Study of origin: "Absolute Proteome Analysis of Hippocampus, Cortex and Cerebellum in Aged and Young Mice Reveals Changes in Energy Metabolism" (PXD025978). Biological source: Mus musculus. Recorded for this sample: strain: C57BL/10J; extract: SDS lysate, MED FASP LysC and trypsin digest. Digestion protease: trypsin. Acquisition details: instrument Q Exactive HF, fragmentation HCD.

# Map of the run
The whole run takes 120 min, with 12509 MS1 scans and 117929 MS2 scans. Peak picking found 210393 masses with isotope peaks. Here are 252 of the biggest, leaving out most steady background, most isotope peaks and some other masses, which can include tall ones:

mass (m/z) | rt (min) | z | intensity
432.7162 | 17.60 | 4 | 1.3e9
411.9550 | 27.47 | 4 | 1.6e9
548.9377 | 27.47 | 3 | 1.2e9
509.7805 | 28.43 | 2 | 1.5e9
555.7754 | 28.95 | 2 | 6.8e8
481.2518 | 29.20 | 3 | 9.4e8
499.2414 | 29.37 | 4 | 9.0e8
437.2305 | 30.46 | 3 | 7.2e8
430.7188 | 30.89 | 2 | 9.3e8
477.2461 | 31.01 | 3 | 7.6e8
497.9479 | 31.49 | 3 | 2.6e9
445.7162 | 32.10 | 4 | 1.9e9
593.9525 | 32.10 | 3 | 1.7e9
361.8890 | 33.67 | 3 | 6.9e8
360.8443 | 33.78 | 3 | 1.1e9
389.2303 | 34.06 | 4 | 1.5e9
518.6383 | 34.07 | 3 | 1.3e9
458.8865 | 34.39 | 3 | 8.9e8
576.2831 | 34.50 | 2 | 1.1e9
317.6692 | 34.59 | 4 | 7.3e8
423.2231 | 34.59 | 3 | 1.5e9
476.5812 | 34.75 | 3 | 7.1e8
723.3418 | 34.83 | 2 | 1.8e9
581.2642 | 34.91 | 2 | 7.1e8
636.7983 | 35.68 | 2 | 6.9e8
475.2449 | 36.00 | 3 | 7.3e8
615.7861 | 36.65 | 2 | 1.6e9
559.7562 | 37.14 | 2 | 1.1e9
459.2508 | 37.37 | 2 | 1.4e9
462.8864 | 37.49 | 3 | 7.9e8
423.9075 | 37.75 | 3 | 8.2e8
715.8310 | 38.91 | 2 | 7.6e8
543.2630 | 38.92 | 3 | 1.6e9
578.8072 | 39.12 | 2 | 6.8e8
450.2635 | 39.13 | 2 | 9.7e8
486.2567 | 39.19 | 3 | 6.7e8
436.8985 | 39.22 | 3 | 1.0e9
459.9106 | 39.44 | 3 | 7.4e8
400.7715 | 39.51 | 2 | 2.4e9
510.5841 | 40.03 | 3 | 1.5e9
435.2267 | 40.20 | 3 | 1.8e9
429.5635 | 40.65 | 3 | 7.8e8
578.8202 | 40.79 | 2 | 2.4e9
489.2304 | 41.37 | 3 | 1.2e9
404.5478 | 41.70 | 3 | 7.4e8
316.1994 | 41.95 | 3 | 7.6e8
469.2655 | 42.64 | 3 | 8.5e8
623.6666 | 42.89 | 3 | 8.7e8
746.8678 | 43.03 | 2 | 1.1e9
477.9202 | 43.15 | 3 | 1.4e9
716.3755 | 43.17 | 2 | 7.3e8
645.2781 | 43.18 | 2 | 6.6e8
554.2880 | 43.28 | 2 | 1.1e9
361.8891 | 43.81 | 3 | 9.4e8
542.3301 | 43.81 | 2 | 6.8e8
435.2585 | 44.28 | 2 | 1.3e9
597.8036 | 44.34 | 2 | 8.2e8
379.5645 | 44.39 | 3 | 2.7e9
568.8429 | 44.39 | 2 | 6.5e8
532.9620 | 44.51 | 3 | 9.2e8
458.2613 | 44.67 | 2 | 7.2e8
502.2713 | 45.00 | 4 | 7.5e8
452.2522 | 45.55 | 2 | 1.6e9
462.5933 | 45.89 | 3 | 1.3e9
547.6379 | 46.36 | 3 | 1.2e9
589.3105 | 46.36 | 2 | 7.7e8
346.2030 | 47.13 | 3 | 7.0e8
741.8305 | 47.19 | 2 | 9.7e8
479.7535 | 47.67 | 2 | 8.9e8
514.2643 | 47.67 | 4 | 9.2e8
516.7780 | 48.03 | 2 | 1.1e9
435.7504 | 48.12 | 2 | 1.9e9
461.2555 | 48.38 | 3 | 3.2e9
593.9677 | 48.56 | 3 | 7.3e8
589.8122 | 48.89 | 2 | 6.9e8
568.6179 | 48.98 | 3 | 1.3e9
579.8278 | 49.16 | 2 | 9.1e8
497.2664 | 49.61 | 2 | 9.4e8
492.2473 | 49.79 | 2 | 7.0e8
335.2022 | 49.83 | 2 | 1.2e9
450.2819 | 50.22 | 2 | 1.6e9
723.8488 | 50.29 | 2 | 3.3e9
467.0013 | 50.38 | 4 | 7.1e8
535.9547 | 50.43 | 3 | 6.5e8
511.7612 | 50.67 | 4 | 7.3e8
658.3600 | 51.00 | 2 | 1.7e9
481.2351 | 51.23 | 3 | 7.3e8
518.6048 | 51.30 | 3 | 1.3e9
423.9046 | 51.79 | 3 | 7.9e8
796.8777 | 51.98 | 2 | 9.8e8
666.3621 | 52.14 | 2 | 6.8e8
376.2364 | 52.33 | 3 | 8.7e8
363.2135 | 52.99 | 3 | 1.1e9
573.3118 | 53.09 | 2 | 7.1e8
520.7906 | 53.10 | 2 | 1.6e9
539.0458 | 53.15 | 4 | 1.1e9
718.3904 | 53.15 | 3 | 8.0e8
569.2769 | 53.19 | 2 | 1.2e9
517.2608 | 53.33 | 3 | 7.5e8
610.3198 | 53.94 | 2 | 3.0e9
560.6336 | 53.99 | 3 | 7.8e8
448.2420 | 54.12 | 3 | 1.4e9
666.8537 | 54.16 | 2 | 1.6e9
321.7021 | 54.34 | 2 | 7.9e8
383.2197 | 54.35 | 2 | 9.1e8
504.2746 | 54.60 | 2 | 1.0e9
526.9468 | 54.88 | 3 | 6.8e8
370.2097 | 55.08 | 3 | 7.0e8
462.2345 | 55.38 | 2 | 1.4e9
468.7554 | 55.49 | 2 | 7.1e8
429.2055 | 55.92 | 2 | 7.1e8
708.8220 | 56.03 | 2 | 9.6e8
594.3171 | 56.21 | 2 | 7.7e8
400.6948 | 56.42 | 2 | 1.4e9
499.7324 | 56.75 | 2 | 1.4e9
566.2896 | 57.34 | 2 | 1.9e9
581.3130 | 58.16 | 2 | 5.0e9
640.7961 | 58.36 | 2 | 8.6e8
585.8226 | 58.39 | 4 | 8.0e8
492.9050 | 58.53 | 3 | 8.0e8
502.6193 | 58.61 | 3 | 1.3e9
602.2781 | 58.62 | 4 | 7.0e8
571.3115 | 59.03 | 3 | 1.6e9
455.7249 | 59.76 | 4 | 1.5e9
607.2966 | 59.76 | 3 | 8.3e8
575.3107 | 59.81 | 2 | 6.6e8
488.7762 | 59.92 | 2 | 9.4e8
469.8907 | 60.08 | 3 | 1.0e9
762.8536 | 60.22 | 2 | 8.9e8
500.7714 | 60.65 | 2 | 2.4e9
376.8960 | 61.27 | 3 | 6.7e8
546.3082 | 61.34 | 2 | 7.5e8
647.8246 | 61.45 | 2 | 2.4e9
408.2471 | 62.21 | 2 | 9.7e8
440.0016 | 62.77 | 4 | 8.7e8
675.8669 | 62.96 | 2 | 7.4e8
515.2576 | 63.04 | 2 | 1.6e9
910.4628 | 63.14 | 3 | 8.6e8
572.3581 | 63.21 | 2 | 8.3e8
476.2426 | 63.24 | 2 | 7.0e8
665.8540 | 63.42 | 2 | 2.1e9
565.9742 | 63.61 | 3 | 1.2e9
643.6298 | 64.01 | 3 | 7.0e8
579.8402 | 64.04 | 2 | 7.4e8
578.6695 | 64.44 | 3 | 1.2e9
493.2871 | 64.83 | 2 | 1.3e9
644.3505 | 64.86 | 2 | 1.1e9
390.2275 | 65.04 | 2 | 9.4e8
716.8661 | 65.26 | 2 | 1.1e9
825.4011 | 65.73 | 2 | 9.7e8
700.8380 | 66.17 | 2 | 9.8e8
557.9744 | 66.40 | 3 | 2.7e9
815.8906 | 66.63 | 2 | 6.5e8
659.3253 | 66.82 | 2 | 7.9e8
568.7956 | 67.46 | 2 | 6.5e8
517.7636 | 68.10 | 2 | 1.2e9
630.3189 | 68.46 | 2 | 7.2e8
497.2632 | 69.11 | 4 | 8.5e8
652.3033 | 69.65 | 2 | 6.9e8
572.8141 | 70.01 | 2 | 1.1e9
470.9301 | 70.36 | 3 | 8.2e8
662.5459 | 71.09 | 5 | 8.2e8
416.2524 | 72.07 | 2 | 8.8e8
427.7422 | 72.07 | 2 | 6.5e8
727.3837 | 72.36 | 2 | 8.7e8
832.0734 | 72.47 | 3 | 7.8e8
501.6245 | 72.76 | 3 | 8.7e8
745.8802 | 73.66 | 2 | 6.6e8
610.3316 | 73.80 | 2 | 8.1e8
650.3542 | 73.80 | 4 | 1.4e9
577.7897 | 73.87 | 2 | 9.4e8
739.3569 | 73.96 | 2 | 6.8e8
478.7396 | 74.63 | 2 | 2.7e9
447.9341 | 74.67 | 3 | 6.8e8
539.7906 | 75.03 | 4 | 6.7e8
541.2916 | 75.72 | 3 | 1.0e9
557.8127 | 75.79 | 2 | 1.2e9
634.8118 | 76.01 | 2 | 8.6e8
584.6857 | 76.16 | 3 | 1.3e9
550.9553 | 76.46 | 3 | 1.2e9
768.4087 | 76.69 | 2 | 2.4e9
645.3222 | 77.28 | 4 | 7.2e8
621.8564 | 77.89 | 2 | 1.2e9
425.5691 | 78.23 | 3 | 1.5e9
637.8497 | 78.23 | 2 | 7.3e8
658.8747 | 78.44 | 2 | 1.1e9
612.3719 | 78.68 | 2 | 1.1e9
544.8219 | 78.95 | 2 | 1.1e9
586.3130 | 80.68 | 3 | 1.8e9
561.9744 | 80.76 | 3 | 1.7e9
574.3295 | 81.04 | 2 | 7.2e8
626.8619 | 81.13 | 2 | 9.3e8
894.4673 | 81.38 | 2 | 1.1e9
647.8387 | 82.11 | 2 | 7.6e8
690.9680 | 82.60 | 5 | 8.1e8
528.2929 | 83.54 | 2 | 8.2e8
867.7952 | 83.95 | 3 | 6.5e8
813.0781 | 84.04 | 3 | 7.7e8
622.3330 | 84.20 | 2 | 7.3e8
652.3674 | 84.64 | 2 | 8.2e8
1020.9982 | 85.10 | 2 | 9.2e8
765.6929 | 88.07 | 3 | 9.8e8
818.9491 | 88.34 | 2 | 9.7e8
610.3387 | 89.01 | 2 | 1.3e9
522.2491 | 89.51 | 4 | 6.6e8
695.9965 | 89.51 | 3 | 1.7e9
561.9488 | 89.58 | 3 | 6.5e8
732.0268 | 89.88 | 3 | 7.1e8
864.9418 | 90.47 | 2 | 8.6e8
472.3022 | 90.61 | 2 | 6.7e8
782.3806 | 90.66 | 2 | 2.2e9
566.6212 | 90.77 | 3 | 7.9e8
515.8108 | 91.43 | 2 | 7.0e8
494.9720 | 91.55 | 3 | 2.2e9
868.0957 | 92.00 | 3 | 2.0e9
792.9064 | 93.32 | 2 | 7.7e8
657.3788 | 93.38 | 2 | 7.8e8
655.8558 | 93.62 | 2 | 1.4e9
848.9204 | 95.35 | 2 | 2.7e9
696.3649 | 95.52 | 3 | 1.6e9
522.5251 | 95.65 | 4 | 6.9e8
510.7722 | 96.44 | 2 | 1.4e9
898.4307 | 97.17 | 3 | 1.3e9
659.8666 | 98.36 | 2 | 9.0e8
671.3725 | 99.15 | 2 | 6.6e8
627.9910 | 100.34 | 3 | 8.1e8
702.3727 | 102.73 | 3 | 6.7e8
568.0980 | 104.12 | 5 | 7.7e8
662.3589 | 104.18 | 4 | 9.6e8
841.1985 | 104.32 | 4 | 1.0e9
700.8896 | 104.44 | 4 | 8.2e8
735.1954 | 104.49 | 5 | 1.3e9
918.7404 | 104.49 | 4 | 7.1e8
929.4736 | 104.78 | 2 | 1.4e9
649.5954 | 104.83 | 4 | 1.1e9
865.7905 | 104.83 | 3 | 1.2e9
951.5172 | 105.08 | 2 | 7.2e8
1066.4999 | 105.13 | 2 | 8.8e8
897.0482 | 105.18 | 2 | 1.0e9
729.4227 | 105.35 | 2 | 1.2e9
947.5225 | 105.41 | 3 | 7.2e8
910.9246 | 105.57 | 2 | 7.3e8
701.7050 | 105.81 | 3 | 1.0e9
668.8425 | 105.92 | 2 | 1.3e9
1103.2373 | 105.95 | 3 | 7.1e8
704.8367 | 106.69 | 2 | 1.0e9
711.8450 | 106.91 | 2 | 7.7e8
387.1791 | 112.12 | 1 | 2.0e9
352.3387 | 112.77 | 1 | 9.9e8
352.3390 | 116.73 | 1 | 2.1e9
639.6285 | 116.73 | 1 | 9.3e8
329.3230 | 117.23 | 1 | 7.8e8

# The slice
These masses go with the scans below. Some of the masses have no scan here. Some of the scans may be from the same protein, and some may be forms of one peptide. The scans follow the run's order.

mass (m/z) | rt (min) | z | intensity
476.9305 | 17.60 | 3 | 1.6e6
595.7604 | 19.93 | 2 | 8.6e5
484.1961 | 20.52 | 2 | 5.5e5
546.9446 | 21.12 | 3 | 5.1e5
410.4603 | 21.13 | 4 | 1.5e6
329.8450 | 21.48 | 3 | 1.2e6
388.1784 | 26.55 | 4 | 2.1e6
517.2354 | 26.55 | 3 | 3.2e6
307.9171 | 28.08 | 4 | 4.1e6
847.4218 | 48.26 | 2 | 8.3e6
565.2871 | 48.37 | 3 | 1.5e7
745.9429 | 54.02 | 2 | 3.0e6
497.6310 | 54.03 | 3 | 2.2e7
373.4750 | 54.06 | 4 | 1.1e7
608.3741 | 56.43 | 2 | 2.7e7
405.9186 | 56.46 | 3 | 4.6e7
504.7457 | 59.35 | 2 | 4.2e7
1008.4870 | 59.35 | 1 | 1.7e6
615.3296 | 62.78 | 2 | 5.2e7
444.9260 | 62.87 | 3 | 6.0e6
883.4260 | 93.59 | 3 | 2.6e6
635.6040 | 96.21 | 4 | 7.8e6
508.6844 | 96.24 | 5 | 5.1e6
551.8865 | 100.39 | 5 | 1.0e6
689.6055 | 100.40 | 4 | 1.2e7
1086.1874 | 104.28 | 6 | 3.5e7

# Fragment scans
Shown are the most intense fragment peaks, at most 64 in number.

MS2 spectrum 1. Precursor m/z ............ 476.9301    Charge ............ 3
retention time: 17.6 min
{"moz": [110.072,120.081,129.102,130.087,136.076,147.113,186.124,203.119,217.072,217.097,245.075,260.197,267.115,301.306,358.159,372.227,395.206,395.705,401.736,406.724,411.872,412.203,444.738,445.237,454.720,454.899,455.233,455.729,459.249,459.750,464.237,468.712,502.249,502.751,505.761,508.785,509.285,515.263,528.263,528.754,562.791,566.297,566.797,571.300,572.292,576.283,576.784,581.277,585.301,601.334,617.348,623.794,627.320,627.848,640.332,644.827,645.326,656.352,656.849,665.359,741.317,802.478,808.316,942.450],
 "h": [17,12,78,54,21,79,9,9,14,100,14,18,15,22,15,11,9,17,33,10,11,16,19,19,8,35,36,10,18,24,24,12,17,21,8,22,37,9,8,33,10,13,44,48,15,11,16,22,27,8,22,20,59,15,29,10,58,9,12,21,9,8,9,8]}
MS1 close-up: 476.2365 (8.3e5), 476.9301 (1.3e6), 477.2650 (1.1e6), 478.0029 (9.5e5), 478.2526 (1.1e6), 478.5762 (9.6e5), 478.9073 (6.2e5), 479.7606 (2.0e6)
Potential peptides:
- VQRQDGKDEIIK (confident)
Source protein: Cytoplasmic FMR1-interacting protein 2 (Cyfip2, Q5SQX6)
Peak annotations:
147.113 → y1 +K
260.197 → y2 +I
617.348 → y5 +DEI
802.478 → y7 +GK
401.736 → y7++
459.249 → y8++ +D
601.334 → y10++ +RQ
665.359 → y11++ +Q
627.320 → b5
406.724 → b7++ +GK
464.237 → b8++ +D
528.754 → b9++ +E
585.301 → b10++ +I
129.102 → y1-H2O
130.087 → y1-NH3
656.352 → y11-H2O++
656.849 → y11-NH3++
455.233 → b8-H2O++
455.729 → b8-NH3++
576.283 → b10-H2O++
576.784 → b10-NH3++
358.159 → int. DEI

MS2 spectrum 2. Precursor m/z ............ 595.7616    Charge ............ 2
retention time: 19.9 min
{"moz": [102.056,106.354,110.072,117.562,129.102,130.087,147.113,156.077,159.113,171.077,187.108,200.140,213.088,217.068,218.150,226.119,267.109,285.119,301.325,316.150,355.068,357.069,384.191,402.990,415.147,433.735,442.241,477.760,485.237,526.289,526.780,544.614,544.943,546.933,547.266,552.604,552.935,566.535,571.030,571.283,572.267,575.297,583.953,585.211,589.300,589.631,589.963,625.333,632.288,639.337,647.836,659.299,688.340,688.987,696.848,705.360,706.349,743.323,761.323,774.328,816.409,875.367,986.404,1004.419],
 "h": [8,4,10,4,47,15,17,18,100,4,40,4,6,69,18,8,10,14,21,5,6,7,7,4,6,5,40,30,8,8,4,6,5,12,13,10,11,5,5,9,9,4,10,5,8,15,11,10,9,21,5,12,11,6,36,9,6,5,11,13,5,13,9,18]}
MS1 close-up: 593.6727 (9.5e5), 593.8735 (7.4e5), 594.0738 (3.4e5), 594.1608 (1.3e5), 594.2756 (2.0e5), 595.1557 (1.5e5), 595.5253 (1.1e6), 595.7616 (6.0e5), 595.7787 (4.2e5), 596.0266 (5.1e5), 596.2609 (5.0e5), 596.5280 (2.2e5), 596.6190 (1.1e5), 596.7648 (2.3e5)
Potential peptides:
- SVETDSSTVEH (confident)
Source protein: Cytoplasmic FMR1-interacting protein 2 (Cyfip2, Q5SQX6)
Peak annotations:
156.077 → y1 +H
285.119 → y2 +E
384.191 → y3 +V
485.237 → y4 +T
572.267 → y5 +S
659.299 → y6 +S
774.328 → y7 +D
875.367 → y8 +T
1004.419 → y9 +E
187.108 → b2 +SV
316.150 → b3 +E
267.109 → y2-H2O
986.404 → y9-H2O
159.113 → a2
102.056 → Imm-E
110.072 → Imm-H

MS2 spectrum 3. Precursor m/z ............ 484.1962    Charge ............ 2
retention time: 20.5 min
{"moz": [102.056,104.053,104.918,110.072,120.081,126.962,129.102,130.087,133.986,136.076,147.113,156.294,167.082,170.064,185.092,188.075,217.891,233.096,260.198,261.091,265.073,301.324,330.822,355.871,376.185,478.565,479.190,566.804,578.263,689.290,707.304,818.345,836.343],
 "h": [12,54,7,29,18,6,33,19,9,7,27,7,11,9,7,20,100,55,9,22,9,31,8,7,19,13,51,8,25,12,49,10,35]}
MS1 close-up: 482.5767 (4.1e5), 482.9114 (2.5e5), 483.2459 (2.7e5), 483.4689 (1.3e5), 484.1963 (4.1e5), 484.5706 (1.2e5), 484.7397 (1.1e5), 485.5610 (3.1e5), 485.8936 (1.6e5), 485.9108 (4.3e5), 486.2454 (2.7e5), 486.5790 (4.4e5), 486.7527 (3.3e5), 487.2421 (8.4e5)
Potential peptides:
- MEEVCGGDK (confident)
Source protein: Atlastin-1 (Atl1, Q8BH66)
Peak annotations:
147.113 → y1 +K
376.185 → y4 +GGD
479.190 → y5 +C
578.263 → y6 +V
707.304 → y7 +E
836.343 → y8 +E
261.091 → b2 +ME
129.102 → y1-H2O
130.087 → y1-NH3
689.290 → y7-H2O
818.345 → y8-H2O
233.096 → a2
102.056 → Imm-E
104.053 → Imm-M

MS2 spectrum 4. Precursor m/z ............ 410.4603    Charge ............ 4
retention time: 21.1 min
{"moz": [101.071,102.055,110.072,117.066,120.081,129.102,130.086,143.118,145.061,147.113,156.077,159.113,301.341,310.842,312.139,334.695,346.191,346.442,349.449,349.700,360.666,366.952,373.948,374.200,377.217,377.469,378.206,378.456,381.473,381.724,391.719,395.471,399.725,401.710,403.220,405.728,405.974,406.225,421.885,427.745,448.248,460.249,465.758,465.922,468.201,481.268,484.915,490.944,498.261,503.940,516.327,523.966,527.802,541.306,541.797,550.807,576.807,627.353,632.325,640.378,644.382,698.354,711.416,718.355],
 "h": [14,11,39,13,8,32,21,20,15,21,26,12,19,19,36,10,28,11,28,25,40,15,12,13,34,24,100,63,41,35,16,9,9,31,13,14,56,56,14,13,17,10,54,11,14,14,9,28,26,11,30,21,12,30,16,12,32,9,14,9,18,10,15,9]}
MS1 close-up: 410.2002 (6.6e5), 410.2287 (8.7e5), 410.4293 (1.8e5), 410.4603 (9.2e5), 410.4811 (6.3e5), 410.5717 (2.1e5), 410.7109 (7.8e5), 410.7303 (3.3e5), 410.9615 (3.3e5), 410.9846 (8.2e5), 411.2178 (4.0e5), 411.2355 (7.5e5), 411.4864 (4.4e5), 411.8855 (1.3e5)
Potential peptides:
- VSGN(+0.98)QHEELQNVRK (leaning)
- VSGNQ(+0.98)HEELQNVRK (doubtful)
The doubt is over which residue is modified.
Source protein: Atlastin-1 (Atl1, Q8BH66)
Peak annotations (top candidate):
147.113 → y1 +K
516.327 → y4 +NVR
644.382 → y5 +Q
576.807 → y9++
698.354 → y11++ +N(+0.98)Q
484.915 → y12+++ +G
129.102 → y1-H2O
130.086 → y1-NH3
627.353 → y5-NH3
632.325 → y10-NH3++
718.355 → y12-NH3++
159.113 → a2
101.071 → Imm-Q
102.055 → Imm-E
110.072 → Imm-H

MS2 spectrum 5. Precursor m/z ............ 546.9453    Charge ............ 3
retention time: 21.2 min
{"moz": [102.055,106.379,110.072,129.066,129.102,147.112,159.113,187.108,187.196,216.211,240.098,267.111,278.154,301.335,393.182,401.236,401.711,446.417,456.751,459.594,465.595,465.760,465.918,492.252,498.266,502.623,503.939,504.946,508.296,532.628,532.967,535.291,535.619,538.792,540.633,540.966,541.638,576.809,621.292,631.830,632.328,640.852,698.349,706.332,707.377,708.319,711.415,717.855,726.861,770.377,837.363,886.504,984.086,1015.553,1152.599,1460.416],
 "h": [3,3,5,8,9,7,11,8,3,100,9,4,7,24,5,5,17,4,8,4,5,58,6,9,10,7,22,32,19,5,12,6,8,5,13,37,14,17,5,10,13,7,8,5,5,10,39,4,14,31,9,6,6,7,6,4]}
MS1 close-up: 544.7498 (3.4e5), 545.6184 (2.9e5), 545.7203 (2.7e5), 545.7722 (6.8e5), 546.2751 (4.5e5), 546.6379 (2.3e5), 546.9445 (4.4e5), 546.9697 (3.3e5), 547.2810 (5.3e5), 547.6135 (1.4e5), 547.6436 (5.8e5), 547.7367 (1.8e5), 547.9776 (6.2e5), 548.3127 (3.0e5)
Potential peptides:
- VSGN(+0.98)QHEELQNVRK (fairly confident)
- VSGNQ(+0.98)HEELQNVRK (doubtful)
The doubt is over which residue is modified.
Source protein: Atlastin-1 (Atl1, Q8BH66)
Peak annotations (top candidate):
147.112 → y1 +K
886.504 → y7
1015.553 → y8 +E
1152.599 → y9 +H
576.809 → y9++
698.349 → y11++ +N(+0.98)Q
726.861 → y12++ +G
770.377 → y13++ +S
187.108 → b2 +VS
129.102 → y1-H2O
631.830 → y10-H2O++
632.328 → y10-NH3++
717.855 → y12-H2O++
159.113 → a2
102.055 → Imm-E
110.072 → Imm-H

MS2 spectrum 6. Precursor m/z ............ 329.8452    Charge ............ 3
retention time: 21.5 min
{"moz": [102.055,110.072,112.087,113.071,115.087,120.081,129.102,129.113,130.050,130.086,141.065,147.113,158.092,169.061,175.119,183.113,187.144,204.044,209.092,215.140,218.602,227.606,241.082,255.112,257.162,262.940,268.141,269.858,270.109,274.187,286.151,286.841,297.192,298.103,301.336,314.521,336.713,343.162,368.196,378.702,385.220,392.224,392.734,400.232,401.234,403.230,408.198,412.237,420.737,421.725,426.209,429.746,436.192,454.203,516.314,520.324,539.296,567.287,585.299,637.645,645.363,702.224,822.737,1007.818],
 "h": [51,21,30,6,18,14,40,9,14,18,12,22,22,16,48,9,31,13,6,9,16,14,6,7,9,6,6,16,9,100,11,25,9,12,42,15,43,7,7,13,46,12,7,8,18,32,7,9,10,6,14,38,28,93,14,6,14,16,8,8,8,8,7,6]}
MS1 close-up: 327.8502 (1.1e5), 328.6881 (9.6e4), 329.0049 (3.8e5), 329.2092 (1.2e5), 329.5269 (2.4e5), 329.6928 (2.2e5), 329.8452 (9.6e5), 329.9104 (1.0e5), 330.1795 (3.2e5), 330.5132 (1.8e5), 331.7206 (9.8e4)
Potential peptides:
- EGERLEVR (confident)
Source protein: Cytoplasmic FMR1-interacting protein 2 (Cyfip2, Q5SQX6)
Peak annotations:
175.119 → y1 +R
274.187 → y2 +V
403.230 → y3 +E
516.314 → y4 +L
336.713 → y5++ +R
401.234 → y6++ +E
429.746 → y7++ +G
585.299 → b5
158.092 → y1-NH3
257.162 → y2-NH3
385.220 → y3-H2O
392.224 → y6-H2O++
420.737 → y7-H2O++
169.061 → b2-H2O
298.103 → b3-H2O
454.203 → b4-H2O
227.606 → b4-H2O++
567.287 → b5-H2O
102.055 → a1
268.141 → int. ER-H2O
286.151 → int. ER
112.087 → Imm-R-NH3
129.113 → Imm-R

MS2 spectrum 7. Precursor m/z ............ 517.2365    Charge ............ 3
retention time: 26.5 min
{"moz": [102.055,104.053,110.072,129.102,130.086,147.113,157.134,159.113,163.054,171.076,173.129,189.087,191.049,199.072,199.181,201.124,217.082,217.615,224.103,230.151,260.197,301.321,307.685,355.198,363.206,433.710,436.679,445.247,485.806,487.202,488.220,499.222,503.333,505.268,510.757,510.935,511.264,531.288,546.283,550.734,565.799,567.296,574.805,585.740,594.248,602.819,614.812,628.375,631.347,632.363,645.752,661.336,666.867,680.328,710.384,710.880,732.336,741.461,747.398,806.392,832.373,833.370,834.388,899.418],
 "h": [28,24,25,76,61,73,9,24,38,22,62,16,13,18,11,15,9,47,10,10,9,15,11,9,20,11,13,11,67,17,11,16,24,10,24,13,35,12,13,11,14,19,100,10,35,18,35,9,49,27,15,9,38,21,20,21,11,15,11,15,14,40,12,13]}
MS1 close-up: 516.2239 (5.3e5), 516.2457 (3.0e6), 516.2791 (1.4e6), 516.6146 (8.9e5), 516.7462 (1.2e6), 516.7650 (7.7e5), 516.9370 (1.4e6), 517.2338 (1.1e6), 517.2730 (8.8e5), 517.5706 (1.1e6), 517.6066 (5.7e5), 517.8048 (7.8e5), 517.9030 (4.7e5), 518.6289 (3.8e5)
Potential peptides:
- ASGFCAPRYM(+15.99)SCLK (fairly confident)
Source protein: Adenylate cyclase type 6 (Adcy6, Q01341)
Peak annotations:
147.113 → y1 +K
260.197 → y2 +L
363.206 → y3 +C
550.734 → b10++
594.248 → b11++ +S
645.752 → b12++ +C
129.102 → y1-H2O
130.086 → y1-NH3
899.418 → y7-NH3
585.740 → b11-NH3++
104.053 → Imm-M

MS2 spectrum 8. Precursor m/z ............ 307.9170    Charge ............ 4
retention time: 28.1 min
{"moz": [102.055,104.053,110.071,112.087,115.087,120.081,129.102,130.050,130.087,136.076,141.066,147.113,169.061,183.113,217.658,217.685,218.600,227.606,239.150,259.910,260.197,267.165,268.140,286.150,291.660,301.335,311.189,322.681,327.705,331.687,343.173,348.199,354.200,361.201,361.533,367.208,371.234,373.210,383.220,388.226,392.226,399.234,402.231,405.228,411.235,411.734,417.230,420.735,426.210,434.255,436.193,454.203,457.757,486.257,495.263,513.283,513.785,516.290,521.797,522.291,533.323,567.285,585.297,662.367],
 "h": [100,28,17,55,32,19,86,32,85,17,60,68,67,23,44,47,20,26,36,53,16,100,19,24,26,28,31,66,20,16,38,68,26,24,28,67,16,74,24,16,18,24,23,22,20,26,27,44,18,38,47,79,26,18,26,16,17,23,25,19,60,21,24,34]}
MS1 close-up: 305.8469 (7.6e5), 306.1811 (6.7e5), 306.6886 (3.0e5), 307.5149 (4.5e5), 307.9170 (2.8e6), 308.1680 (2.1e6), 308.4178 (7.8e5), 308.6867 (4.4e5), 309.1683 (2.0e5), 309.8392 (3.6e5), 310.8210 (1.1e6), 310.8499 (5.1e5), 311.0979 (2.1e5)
Potential peptides:
- EGE(-18.01)RLEVRMK (leaning)
- E(-18.01)GERLEVRMK (doubtful)
The doubt is over which residue is modified.
Source protein: Cytoplasmic FMR1-interacting protein 2 (Cyfip2, Q5SQX6)
Peak annotations (top candidate):
147.113 → y1 +K
434.255 → y3 +RM
533.323 → y4 +V
267.165 → y4++
662.367 → y5 +E
331.687 → y5++
388.226 → y6++ +L
311.189 → y7+++ +R
521.797 → y8++ +E(-18.01)
348.199 → y8+++
367.208 → y9+++ +G
454.203 → b4
227.606 → b4++
567.285 → b5 +L
129.102 → y1-H2O
130.087 → y1-NH3
417.230 → y3-NH3
516.290 → y4-NH3
322.681 → y5-H2O++
513.283 → y8-NH3++
169.061 → b2-H2O
436.193 → b4-H2O
218.600 → b4-H2O++
102.055 → a1
426.210 → a4
268.140 → int. E(-18.01)R
399.234 → int. RLE
104.053 → Imm-M
112.087 → Imm-R-NH3
513.785 → y8-NH3++ iso1

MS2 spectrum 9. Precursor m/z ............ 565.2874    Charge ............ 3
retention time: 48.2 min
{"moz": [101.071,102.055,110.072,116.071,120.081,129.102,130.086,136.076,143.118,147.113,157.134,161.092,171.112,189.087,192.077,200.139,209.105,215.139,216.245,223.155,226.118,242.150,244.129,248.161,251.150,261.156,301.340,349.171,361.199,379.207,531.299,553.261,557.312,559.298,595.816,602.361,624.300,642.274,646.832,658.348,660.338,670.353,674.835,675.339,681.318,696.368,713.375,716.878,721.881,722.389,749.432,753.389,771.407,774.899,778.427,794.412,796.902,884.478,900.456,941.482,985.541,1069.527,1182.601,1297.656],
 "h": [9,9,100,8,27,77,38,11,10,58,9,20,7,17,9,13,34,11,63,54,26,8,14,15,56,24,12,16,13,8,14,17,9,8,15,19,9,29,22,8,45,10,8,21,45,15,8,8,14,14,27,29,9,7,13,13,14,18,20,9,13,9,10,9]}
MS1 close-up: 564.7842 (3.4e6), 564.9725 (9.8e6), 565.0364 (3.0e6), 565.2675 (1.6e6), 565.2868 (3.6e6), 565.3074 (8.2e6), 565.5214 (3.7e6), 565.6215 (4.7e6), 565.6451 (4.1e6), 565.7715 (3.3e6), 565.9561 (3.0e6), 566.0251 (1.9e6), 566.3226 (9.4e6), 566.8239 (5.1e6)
Potential peptides:
- TSNVAREAALGAGFSDK (confident)
Source protein: Trifunctional enzyme subunit beta, mitochondrial (Hadhb, Q99JY0)
Peak annotations:
147.113 → y1 +K
349.171 → y3 +SD
553.261 → y5 +GF
624.300 → y6 +A
681.318 → y7 +G
794.412 → y8 +L
646.832 → y13++
696.368 → y14++ +V
753.389 → y15++ +N
796.902 → y16++ +S
189.087 → b2 +TS
900.456 → b9
129.102 → y1-H2O
130.086 → y1-NH3
244.129 → y2-H2O
161.092 → a2
242.150 → int. ALG
102.055 → Imm-E
120.081 → Imm-F

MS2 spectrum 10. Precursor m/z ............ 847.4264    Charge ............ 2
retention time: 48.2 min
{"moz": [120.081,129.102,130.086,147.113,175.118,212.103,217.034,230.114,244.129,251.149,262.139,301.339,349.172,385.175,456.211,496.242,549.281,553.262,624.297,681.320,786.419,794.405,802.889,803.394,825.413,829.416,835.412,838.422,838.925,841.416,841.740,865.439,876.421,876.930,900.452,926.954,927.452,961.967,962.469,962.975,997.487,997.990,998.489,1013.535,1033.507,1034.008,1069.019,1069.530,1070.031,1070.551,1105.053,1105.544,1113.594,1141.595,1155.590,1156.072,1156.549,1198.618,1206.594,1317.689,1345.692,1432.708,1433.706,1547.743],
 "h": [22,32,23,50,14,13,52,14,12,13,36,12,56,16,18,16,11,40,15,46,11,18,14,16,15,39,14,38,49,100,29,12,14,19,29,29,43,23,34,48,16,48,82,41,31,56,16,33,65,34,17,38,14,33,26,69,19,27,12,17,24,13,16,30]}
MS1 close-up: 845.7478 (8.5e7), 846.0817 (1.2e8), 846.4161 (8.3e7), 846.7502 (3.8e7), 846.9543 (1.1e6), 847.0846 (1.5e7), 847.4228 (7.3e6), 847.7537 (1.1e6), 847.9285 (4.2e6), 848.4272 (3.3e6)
The same neutral mass as scan 9, in a different charge state and at about the same time. Recurring here: that scan's b9, y1, y3, y5, y6, y7 and y8.
Potential peptides:
- TSNVAREAALGAGFSDK (confident)
Source protein: Trifunctional enzyme subunit beta, mitochondrial (Hadhb, Q99JY0)
Peak annotations:
147.113 → y1 +K
262.139 → y2 +D
349.172 → y3 +S
496.242 → y4 +F
553.262 → y5 +G
624.297 → y6 +A
681.320 → y7 +G
794.405 → y8 +L
865.439 → y9 +A
829.416 → b8
900.452 → b9 +A
1013.535 → b10 +L
1070.551 → b11 +G
1141.595 → b12 +A
1198.618 → b13 +G
1345.692 → b14 +F
1432.708 → b15 +S
1547.743 → b16 +D
129.102 → y1-H2O
130.086 → y1-NH3
244.129 → y2-H2O
385.175 → b4-NH3
456.211 → b5-NH3
1113.594 → a12
1317.689 → a14
838.422 → parent-H2O++
120.081 → Imm-F
838.925 → parent-H2O++ iso1
1433.706 → b15 iso1

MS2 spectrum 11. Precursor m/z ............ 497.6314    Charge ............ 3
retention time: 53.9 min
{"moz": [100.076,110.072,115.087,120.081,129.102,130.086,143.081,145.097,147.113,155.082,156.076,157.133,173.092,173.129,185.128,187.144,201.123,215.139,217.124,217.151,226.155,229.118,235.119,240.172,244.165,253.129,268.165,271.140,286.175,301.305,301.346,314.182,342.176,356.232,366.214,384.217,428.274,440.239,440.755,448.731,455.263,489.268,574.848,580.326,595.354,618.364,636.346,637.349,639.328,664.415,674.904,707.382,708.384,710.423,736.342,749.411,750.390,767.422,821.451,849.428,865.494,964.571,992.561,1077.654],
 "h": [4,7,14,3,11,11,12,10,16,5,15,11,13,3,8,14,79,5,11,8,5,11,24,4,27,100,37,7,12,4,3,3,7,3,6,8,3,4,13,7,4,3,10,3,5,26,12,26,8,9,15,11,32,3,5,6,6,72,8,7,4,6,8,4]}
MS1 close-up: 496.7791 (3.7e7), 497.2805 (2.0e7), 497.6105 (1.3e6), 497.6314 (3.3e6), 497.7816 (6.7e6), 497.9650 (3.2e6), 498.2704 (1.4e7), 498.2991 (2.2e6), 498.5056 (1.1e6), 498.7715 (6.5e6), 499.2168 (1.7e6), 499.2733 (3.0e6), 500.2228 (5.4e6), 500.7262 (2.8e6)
Potential peptides:
- AALSGLLHRTNIPK (confident)
Source protein: Trifunctional enzyme subunit beta, mitochondrial (Hadhb, Q99JY0)
Peak annotations:
147.113 → y1 +K
244.165 → y2 +P
865.494 → y7
574.848 → y10++ +GLL
618.364 → y11++ +S
674.904 → y12++ +L
710.423 → y13++ +A
143.081 → b2 +AA
129.102 → y1-H2O
130.086 → y1-NH3
226.155 → y2-H2O
115.087 → a2
110.072 → Imm-H

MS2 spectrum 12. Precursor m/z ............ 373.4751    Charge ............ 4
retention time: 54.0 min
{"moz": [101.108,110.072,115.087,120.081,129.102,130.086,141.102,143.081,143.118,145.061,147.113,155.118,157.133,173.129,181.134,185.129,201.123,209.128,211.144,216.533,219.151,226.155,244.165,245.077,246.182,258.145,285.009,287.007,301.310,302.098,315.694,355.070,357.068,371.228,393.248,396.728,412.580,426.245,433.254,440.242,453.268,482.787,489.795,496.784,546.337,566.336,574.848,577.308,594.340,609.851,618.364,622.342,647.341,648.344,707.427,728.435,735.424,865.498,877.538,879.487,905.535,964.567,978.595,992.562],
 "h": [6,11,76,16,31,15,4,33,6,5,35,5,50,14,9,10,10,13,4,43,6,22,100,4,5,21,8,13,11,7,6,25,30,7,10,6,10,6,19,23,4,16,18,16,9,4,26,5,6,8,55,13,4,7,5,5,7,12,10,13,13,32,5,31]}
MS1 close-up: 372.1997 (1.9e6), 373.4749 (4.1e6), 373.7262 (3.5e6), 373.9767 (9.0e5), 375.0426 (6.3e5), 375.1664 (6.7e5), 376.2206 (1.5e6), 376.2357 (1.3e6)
Same neutral mass as scan 11, at another charge and at about the same time. Shared peaks include scan 11's b2, y1, y2, y7, y10++ and y11++.
Potential peptides:
- AALSGLLHRTNIPK (confident)
Source protein: Trifunctional enzyme subunit beta, mitochondrial (Hadhb, Q99JY0)
Peak annotations:
147.113 → y1 +K
244.165 → y2 +P
728.435 → y6
865.498 → y7 +H
433.254 → y7++
489.795 → y8++ +L
546.337 → y9++ +L
574.848 → y10++ +G
618.364 → y11++ +S
412.580 → y11+++
143.081 → b2 +AA
129.102 → y1-H2O
130.086 → y1-NH3
226.155 → y2-H2O
566.336 → y10-NH3++
609.851 → y11-NH3++
115.087 → a2
145.061 → int. SG
157.133 → int. AL-CO
173.129 → int. LS-CO
185.129 → int. AL
201.123 → int. LS
211.144 → int. IP
258.145 → int. LSG
371.228 → int. LSGL
101.108 → Imm-K
110.072 → Imm-H

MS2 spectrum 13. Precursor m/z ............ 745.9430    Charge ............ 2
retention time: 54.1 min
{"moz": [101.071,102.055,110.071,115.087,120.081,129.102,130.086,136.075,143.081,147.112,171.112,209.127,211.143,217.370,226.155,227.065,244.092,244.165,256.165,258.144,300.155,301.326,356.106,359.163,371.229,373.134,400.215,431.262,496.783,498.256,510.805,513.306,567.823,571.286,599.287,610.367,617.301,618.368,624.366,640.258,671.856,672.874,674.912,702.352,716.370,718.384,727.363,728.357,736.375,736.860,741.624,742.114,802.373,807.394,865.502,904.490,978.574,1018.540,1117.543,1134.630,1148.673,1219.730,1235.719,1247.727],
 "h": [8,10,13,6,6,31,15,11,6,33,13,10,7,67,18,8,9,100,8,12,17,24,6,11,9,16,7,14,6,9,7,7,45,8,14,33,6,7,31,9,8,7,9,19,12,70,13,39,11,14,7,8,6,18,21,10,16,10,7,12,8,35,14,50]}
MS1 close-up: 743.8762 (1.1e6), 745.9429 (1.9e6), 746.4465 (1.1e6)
The same neutral mass as scan 12, at another charge and at about the same time. Shared peaks include scan 12's b2, y1, y2, y7 and y11++.
Potential peptides:
- AALSGLLHRTNIPK (confident)
Source protein: Trifunctional enzyme subunit beta, mitochondrial (Hadhb, Q99JY0)
Peak annotations:
147.112 → y1 +K
244.165 → y2 +P
865.502 → y7
978.574 → y8 +L
1148.673 → y10 +GL
1235.719 → y11 +S
618.368 → y11++
674.912 → y12++ +L
143.081 → b2 +AA
256.165 → b3 +L
400.215 → b5 +SG
513.306 → b6 +L
510.805 → b10++
1134.630 → b11 +N
567.823 → b11++
1247.727 → b12 +I
624.366 → b12++
129.102 → y1-H2O
130.086 → y1-NH3
226.155 → y2-H2O
115.087 → a2
1219.730 → a12
258.144 → int. LSG
371.229 → int. LSGL
110.071 → Imm-H

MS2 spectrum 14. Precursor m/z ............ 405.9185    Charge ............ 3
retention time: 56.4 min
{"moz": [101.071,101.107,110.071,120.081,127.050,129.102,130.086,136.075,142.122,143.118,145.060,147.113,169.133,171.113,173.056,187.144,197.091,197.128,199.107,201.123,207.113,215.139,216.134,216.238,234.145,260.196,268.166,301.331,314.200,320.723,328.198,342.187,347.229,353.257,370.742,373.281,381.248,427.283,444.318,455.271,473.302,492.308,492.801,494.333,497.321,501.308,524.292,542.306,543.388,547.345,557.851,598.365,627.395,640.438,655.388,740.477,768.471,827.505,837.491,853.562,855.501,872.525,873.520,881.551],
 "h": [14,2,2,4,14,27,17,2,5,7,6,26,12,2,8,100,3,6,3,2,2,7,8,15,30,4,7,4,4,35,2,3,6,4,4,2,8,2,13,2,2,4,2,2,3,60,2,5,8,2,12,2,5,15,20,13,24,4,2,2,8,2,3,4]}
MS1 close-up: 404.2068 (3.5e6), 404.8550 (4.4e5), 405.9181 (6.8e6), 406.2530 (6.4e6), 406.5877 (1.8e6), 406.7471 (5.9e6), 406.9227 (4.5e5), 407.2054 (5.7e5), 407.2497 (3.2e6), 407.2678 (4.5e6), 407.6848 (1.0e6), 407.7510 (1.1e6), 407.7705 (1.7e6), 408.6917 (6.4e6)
Potential peptides:
- TLGQRLSLLSK (confident)
Source protein: Trifunctional enzyme subunit beta, mitochondrial (Hadhb, Q99JY0)
Peak annotations:
147.113 → y1 +K
234.145 → y2 +S
347.229 → y3 +L
547.345 → y5 +SL
501.308 → y9++
557.851 → y10++ +L
215.139 → b2 +TL
129.102 → y1-H2O
130.086 → y1-NH3
216.134 → y2-H2O
492.308 → y9-H2O++
197.128 → b2-H2O
187.144 → a2
143.118 → int. LG-CO
171.113 → int. LG
201.123 → int. LS
342.187 → int. GQR
455.271 → int. LGQR
101.071 → Imm-Q
101.107 → Imm-K

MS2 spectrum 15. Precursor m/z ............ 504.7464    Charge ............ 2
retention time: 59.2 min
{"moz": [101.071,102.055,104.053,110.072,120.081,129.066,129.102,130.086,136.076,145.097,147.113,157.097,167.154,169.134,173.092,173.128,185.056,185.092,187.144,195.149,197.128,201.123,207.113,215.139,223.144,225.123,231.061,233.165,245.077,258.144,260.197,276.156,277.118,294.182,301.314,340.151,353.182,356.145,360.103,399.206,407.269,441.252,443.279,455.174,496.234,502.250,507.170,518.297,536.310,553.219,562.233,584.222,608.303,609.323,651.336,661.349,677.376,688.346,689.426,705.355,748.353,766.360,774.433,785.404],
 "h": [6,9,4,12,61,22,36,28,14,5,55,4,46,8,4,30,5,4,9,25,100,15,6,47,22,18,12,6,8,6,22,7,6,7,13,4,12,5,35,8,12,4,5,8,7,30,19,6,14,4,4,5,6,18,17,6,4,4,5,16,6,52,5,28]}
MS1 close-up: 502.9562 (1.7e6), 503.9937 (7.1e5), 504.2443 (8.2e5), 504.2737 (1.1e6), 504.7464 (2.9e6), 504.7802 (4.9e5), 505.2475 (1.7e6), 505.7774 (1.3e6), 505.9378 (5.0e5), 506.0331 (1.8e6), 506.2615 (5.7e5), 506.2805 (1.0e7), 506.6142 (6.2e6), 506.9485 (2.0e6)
Potential peptides:
- EIDDEFIK (confident)
Source protein: Atlastin-1 (Atl1, Q8BH66)
Peak annotations:
147.113 → y1 +K
260.197 → y2 +I
407.269 → y3 +F
536.310 → y4 +E
651.336 → y5 +D
766.360 → y6 +D
129.102 → y1-H2O
130.086 → y1-NH3
518.297 → y4-H2O
748.353 → y6-H2O
225.123 → b2-H2O
340.151 → b3-H2O
455.174 → b4-H2O
584.222 → b5-H2O
102.055 → a1
215.139 → a2
496.234 → parent-NH3++
360.103 → int. DDE
507.170 → int. DDEF
120.081 → Imm-F

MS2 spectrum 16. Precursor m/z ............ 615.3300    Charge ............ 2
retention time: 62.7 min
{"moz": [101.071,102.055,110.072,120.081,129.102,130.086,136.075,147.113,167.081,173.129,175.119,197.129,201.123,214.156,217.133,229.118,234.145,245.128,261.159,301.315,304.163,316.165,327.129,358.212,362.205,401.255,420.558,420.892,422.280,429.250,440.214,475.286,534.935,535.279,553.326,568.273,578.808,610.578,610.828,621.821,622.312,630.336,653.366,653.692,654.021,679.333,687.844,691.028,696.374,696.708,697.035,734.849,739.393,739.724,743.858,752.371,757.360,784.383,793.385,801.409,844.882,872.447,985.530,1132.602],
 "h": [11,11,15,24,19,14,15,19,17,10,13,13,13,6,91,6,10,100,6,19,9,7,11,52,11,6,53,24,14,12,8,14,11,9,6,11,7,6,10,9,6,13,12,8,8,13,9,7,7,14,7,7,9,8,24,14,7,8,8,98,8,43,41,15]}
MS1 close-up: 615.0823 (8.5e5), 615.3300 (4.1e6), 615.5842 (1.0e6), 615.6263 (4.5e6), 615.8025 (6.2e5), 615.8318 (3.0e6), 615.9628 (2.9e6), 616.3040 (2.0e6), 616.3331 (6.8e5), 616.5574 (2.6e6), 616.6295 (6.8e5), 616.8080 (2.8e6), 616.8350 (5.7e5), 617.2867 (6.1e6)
Potential peptides:
- PFLAPNDLQSK (confident)
Source protein: Atlastin-1 (Atl1, Q8BH66)
Peak annotations:
147.113 → y1 +K
234.145 → y2 +S
362.205 → y3 +Q
475.286 → y4 +L
801.409 → y7 +PND
872.447 → y8 +A
985.530 → y9 +L
1132.602 → y10 +F
245.128 → b2 +PF
358.212 → b3 +L
429.250 → b4 +A
129.102 → y1-H2O
130.086 → y1-NH3
784.383 → y7-NH3
217.133 → a2
401.255 → a4
201.123 → int. DL-CO
229.118 → int. DL
261.159 → int. FL
327.129 → int. PND
440.214 → int. PNDL
568.273 → int. PNDLQ
101.071 → Imm-Q
120.081 → Imm-F

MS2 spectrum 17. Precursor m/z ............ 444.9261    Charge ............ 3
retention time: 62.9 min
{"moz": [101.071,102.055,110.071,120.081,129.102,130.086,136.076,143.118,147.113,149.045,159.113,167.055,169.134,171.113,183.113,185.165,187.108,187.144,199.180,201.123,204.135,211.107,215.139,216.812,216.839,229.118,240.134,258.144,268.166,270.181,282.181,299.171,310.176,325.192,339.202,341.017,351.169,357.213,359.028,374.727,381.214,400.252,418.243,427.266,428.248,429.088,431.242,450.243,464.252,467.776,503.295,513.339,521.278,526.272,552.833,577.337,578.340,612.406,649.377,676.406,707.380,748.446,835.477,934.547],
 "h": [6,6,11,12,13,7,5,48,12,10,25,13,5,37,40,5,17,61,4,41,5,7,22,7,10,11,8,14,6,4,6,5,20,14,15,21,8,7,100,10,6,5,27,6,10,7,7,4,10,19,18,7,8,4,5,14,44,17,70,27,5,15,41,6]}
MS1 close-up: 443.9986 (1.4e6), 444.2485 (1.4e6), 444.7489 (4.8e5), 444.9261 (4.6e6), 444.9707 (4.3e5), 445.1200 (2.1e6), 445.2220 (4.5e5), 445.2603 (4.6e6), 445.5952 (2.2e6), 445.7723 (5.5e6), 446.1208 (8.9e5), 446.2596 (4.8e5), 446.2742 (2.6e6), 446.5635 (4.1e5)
Potential peptides:
- EVVAVSVAGAFRK (confident)
Source protein: Atlastin-1 (Atl1, Q8BH66)
Peak annotations:
147.113 → y1 +K
578.340 → y5
649.377 → y6 +A
325.192 → y6++
748.446 → y7 +V
374.727 → y7++
835.477 → y8 +S
418.243 → y8++
934.547 → y9 +V
467.776 → y9++
503.295 → y10++ +A
552.833 → y11++ +V
229.118 → b2 +EV
129.102 → y1-H2O
130.086 → y1-NH3
211.107 → b2-H2O
310.176 → b3-H2O
381.214 → b4-H2O
102.055 → a1
201.123 → a2
240.134 → int. AVS-H2O
258.144 → int. AVS
270.181 → int. VVA
299.171 → int. VAGA
357.213 → int. VAVS
120.081 → Imm-F
Probable co-eluting peptide: TLVLLM(+15.99)GK, 2+, precursor 445.77. Ions: y2 204.135, b2 215.139, y3 351.169, y4 464.252, y5 577.337, y6 676.406

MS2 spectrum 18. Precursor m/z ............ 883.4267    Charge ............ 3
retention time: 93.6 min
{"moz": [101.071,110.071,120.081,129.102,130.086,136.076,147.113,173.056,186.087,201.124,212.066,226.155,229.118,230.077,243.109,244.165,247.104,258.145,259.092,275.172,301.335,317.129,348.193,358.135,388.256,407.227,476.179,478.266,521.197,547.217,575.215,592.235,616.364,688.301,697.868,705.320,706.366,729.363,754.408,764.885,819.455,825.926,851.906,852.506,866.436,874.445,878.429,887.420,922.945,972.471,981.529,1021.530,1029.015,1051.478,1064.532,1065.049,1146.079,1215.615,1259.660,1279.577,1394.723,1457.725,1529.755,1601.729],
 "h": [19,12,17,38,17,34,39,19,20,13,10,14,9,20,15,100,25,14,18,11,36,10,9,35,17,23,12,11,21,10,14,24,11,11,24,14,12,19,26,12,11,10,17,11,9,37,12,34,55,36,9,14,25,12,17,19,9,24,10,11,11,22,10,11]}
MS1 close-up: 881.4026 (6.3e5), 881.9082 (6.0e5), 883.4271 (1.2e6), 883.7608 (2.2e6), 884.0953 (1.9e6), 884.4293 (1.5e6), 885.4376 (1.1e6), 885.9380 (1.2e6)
Potential peptides:
- DGGQYALVAACAAGGQGHAMIVEAYPK (confident)
Source protein: Trifunctional enzyme subunit beta, mitochondrial (Hadhb, Q99JY0)
Peak annotations:
147.113 → y1 +K
244.165 → y2 +P
407.227 → y3 +Y
478.266 → y4 +A
706.366 → y6 +VE
819.455 → y7 +I
1021.530 → y9 +AM
1215.615 → y11 +GH
1457.725 → y14 +GGQ
729.363 → y14++
764.885 → y15++ +A
851.906 → y17++ +CA
887.420 → y18++ +A
922.945 → y19++ +A
972.471 → y20++ +V
1029.015 → y21++ +L
1064.532 → y22++ +A
1146.079 → y23++ +Y
173.056 → b2 +DG
230.077 → b3 +G
358.135 → b4 +Q
521.197 → b5 +Y
592.235 → b6 +A
705.320 → b7 +L
129.102 → y1-H2O
130.086 → y1-NH3
226.155 → y2-H2O
878.429 → y18-H2O++
212.066 → b3-H2O
575.215 → b6-NH3
688.301 → b7-NH3
186.087 → int. GQ
201.124 → int. VE-CO
229.118 → int. VE
243.109 → int. GGQ
317.129 → int. AACA
348.193 → int. YAL
101.071 → Imm-Q
110.071 → Imm-H
136.076 → Imm-Y

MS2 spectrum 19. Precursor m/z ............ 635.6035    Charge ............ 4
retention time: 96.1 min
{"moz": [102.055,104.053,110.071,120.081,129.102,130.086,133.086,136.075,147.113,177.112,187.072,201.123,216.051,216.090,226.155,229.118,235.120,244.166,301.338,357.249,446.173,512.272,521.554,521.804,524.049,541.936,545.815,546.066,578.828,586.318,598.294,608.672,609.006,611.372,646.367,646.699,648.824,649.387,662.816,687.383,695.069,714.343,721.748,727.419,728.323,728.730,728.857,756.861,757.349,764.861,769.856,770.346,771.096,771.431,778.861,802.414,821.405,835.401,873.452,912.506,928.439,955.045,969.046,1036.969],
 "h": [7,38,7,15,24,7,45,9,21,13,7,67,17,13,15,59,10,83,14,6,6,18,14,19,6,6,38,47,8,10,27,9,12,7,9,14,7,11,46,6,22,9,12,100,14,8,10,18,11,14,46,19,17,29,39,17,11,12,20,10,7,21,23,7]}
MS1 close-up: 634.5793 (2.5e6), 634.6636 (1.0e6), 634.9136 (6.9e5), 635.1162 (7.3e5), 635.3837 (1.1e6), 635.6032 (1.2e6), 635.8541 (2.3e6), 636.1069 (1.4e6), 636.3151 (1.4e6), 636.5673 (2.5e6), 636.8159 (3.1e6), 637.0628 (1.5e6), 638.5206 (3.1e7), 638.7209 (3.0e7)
Potential peptides:
- DLMPHDLARAALSGLLHRTNIPK (fairly confident)
Source protein: Trifunctional enzyme subunit beta, mitochondrial (Hadhb, Q99JY0)
Peak annotations:
147.113 → y1 +K
244.166 → y2 +P
357.249 → y3 +I
649.387 → y18+++
695.069 → y19+++ +H
727.419 → y20+++ +P
545.815 → y20++++
771.096 → y21+++ +M
229.118 → b2 +DL
129.102 → y1-H2O
130.086 → y1-NH3
226.155 → y2-H2O
201.123 → a2
104.053 → Imm-M
110.071 → Imm-H
546.066 → y20++++ iso1
771.431 → y21+++ iso1

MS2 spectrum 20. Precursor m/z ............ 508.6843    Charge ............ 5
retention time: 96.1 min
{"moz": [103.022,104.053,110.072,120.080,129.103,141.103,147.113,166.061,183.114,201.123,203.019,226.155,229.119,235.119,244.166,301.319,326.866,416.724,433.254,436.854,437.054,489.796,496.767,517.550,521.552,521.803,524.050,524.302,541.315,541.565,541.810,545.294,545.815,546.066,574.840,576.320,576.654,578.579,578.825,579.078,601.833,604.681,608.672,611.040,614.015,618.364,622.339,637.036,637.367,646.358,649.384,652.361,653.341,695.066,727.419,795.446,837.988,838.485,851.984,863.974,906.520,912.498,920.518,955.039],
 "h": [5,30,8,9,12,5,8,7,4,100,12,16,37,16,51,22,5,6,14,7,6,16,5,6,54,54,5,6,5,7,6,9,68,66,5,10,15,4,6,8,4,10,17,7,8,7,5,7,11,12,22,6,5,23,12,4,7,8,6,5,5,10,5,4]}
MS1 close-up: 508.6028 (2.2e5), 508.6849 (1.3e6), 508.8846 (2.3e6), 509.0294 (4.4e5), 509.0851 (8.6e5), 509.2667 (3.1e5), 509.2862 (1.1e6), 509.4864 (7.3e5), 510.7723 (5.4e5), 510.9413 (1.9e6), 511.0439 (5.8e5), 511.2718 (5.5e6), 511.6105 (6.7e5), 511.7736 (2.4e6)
Same neutral mass as scan 19, in a different charge state and at about the same time. Recurring here: scan 19's b2, y1, y2, y18+++, y19+++ and y20+++.
Potential peptides:
- DLMPHDLARAALSGLLHRTNIPK (confident)
Source protein: Trifunctional enzyme subunit beta, mitochondrial (Hadhb, Q99JY0)
Peak annotations:
147.113 → y1 +K
244.166 → y2 +P
433.254 → y7++
489.796 → y8++ +L
326.866 → y8+++
618.364 → y11++ +SGL
611.040 → y17+++
649.384 → y18+++ +D
695.066 → y19+++ +H
727.419 → y20+++ +P
436.854 → y20^5
229.119 → b2 +DL
129.103 → y1-H2O
226.155 → y2-H2O
201.123 → a2
104.053 → Imm-M
110.072 → Imm-H
437.054 → y20^5 iso1

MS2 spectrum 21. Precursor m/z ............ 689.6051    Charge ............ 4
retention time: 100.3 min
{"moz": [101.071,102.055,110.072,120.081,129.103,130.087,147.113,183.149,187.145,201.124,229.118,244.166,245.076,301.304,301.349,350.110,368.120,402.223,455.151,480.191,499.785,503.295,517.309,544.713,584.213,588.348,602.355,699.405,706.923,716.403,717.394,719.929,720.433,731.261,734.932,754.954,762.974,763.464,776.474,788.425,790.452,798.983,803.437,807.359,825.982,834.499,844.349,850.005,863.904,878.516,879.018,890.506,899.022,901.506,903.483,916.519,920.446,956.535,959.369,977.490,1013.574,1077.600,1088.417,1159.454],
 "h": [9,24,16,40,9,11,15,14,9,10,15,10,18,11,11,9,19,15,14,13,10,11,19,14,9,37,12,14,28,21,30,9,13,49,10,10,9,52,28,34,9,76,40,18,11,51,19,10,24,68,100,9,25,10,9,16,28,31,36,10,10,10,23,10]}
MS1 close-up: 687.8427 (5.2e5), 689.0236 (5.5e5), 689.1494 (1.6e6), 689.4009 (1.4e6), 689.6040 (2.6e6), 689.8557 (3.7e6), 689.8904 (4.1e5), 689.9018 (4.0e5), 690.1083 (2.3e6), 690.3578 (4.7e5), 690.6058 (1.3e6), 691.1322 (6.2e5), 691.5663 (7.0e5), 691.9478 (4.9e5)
Potential peptides:
- DDHSFELDEAALNRILLSQAVRDK (confident)
Source protein: Atlastin-1 (Atl1, Q8BH66)
Peak annotations:
147.113 → y1 +K
517.309 → y4 +VRD
588.348 → y5 +A
716.403 → y6 +Q
803.437 → y7 +S
402.223 → y7++
916.519 → y8 +L
706.923 → y12++
763.464 → y13++ +L
798.983 → y14++ +A
834.499 → y15++ +A
899.022 → y16++ +E
956.535 → y17++ +D
1077.600 → y19++ +EL
368.120 → b3 +DDH
455.151 → b4 +S
731.261 → b6 +FE
844.349 → b7 +L
959.369 → b8 +D
480.191 → b8++
1088.417 → b9 +E
544.713 → b9++
1159.454 → b10 +A
807.359 → b14++
863.904 → b15++ +I
920.446 → b16++ +L
129.103 → y1-H2O
130.087 → y1-NH3
754.954 → y13-NH3++
825.982 → y15-NH3++
890.506 → y16-NH3++
350.110 → b3-H2O
584.213 → b5-H2O
201.124 → int. LS
229.118 → int. LD
245.076 → int. DE
101.071 → Imm-Q
102.055 → Imm-E
110.072 → Imm-H
120.081 → Imm-F
Probable co-eluting peptide: VVLREAGFLRPVTIFGPIADVAREK, 4+, precursor 689.15. Ions: y4 503.295, y6 717.394, y7 788.425, y8 901.506

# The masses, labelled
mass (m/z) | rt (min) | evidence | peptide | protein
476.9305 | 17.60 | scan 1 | VQRQDGKDEIIK | Cyfip2
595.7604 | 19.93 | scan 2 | SVETDSSTVEH | Cyfip2
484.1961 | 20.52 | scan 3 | MEEVCGGDK | Atl1
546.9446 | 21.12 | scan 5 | VSGN(+0.98)QHEELQNVRK (site uncertain) | Atl1
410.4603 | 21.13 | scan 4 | VSGN(+0.98)QHEELQNVRK (site uncertain) | Atl1
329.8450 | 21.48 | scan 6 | EGERLEVR | Cyfip2
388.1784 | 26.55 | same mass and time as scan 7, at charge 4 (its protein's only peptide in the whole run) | ASGFCAPRYM(+15.99)SCLK | Adcy6 (rests on one peptide)
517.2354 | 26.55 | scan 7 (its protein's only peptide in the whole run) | ASGFCAPRYM(+15.99)SCLK | Adcy6 (rests on one peptide)
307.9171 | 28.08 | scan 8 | EGE(-18.01)RLEVRMK (site uncertain) | Cyfip2
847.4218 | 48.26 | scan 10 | TSNVAREAALGAGFSDK | Hadhb
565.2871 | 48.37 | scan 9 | TSNVAREAALGAGFSDK | Hadhb
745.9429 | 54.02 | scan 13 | AALSGLLHRTNIPK | Hadhb
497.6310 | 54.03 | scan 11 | AALSGLLHRTNIPK | Hadhb
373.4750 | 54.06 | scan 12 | AALSGLLHRTNIPK | Hadhb
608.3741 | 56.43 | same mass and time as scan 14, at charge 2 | TLGQRLSLLSK | Hadhb
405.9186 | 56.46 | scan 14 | TLGQRLSLLSK | Hadhb
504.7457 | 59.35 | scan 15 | EIDDEFIK | Atl1
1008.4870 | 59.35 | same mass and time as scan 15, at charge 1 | EIDDEFIK | Atl1
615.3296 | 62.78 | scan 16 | PFLAPNDLQSK | Atl1
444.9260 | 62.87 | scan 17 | EVVAVSVAGAFRK | Atl1
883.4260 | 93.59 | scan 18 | DGGQYALVAACAAGGQGHAMIVEAYPK | Hadhb
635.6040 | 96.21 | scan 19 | DLMPHDLARAALSGLLHRTNIPK | Hadhb
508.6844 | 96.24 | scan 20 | DLMPHDLARAALSGLLHRTNIPK | Hadhb
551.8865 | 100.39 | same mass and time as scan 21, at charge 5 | DDHSFELDEAALNRILLSQAVRDK | Atl1
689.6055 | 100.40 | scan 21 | DDHSFELDEAALNRILLSQAVRDK | Atl1
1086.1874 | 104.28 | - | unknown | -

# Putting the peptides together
- Scans 1, 2, 6 and 8: 4 peptides of Cytoplasmic FMR1-interacting protein 2 (Cyfip2, Q5SQX6). These scans cover residues 1038-1047, 1185-1196 and 1227-1237 of its 1253 residues.
- Scans 3, 4, 5, 15, 16, 17 and 21: 6 peptides of Atlastin-1 (Atl1, Q8BH66). These scans cover residues 42-78, 242-255, 288-295 and 371-390 of its 558 residues.
- Scans 9, 10, 11, 12, 13, 14, 18, 19 and 20: 5 peptides of Trifunctional enzyme subunit beta, mitochondrial (Hadhb, Q99JY0). These scans cover residues 74-96, 113-129, 192-202 and 449-475 of its 475 residues.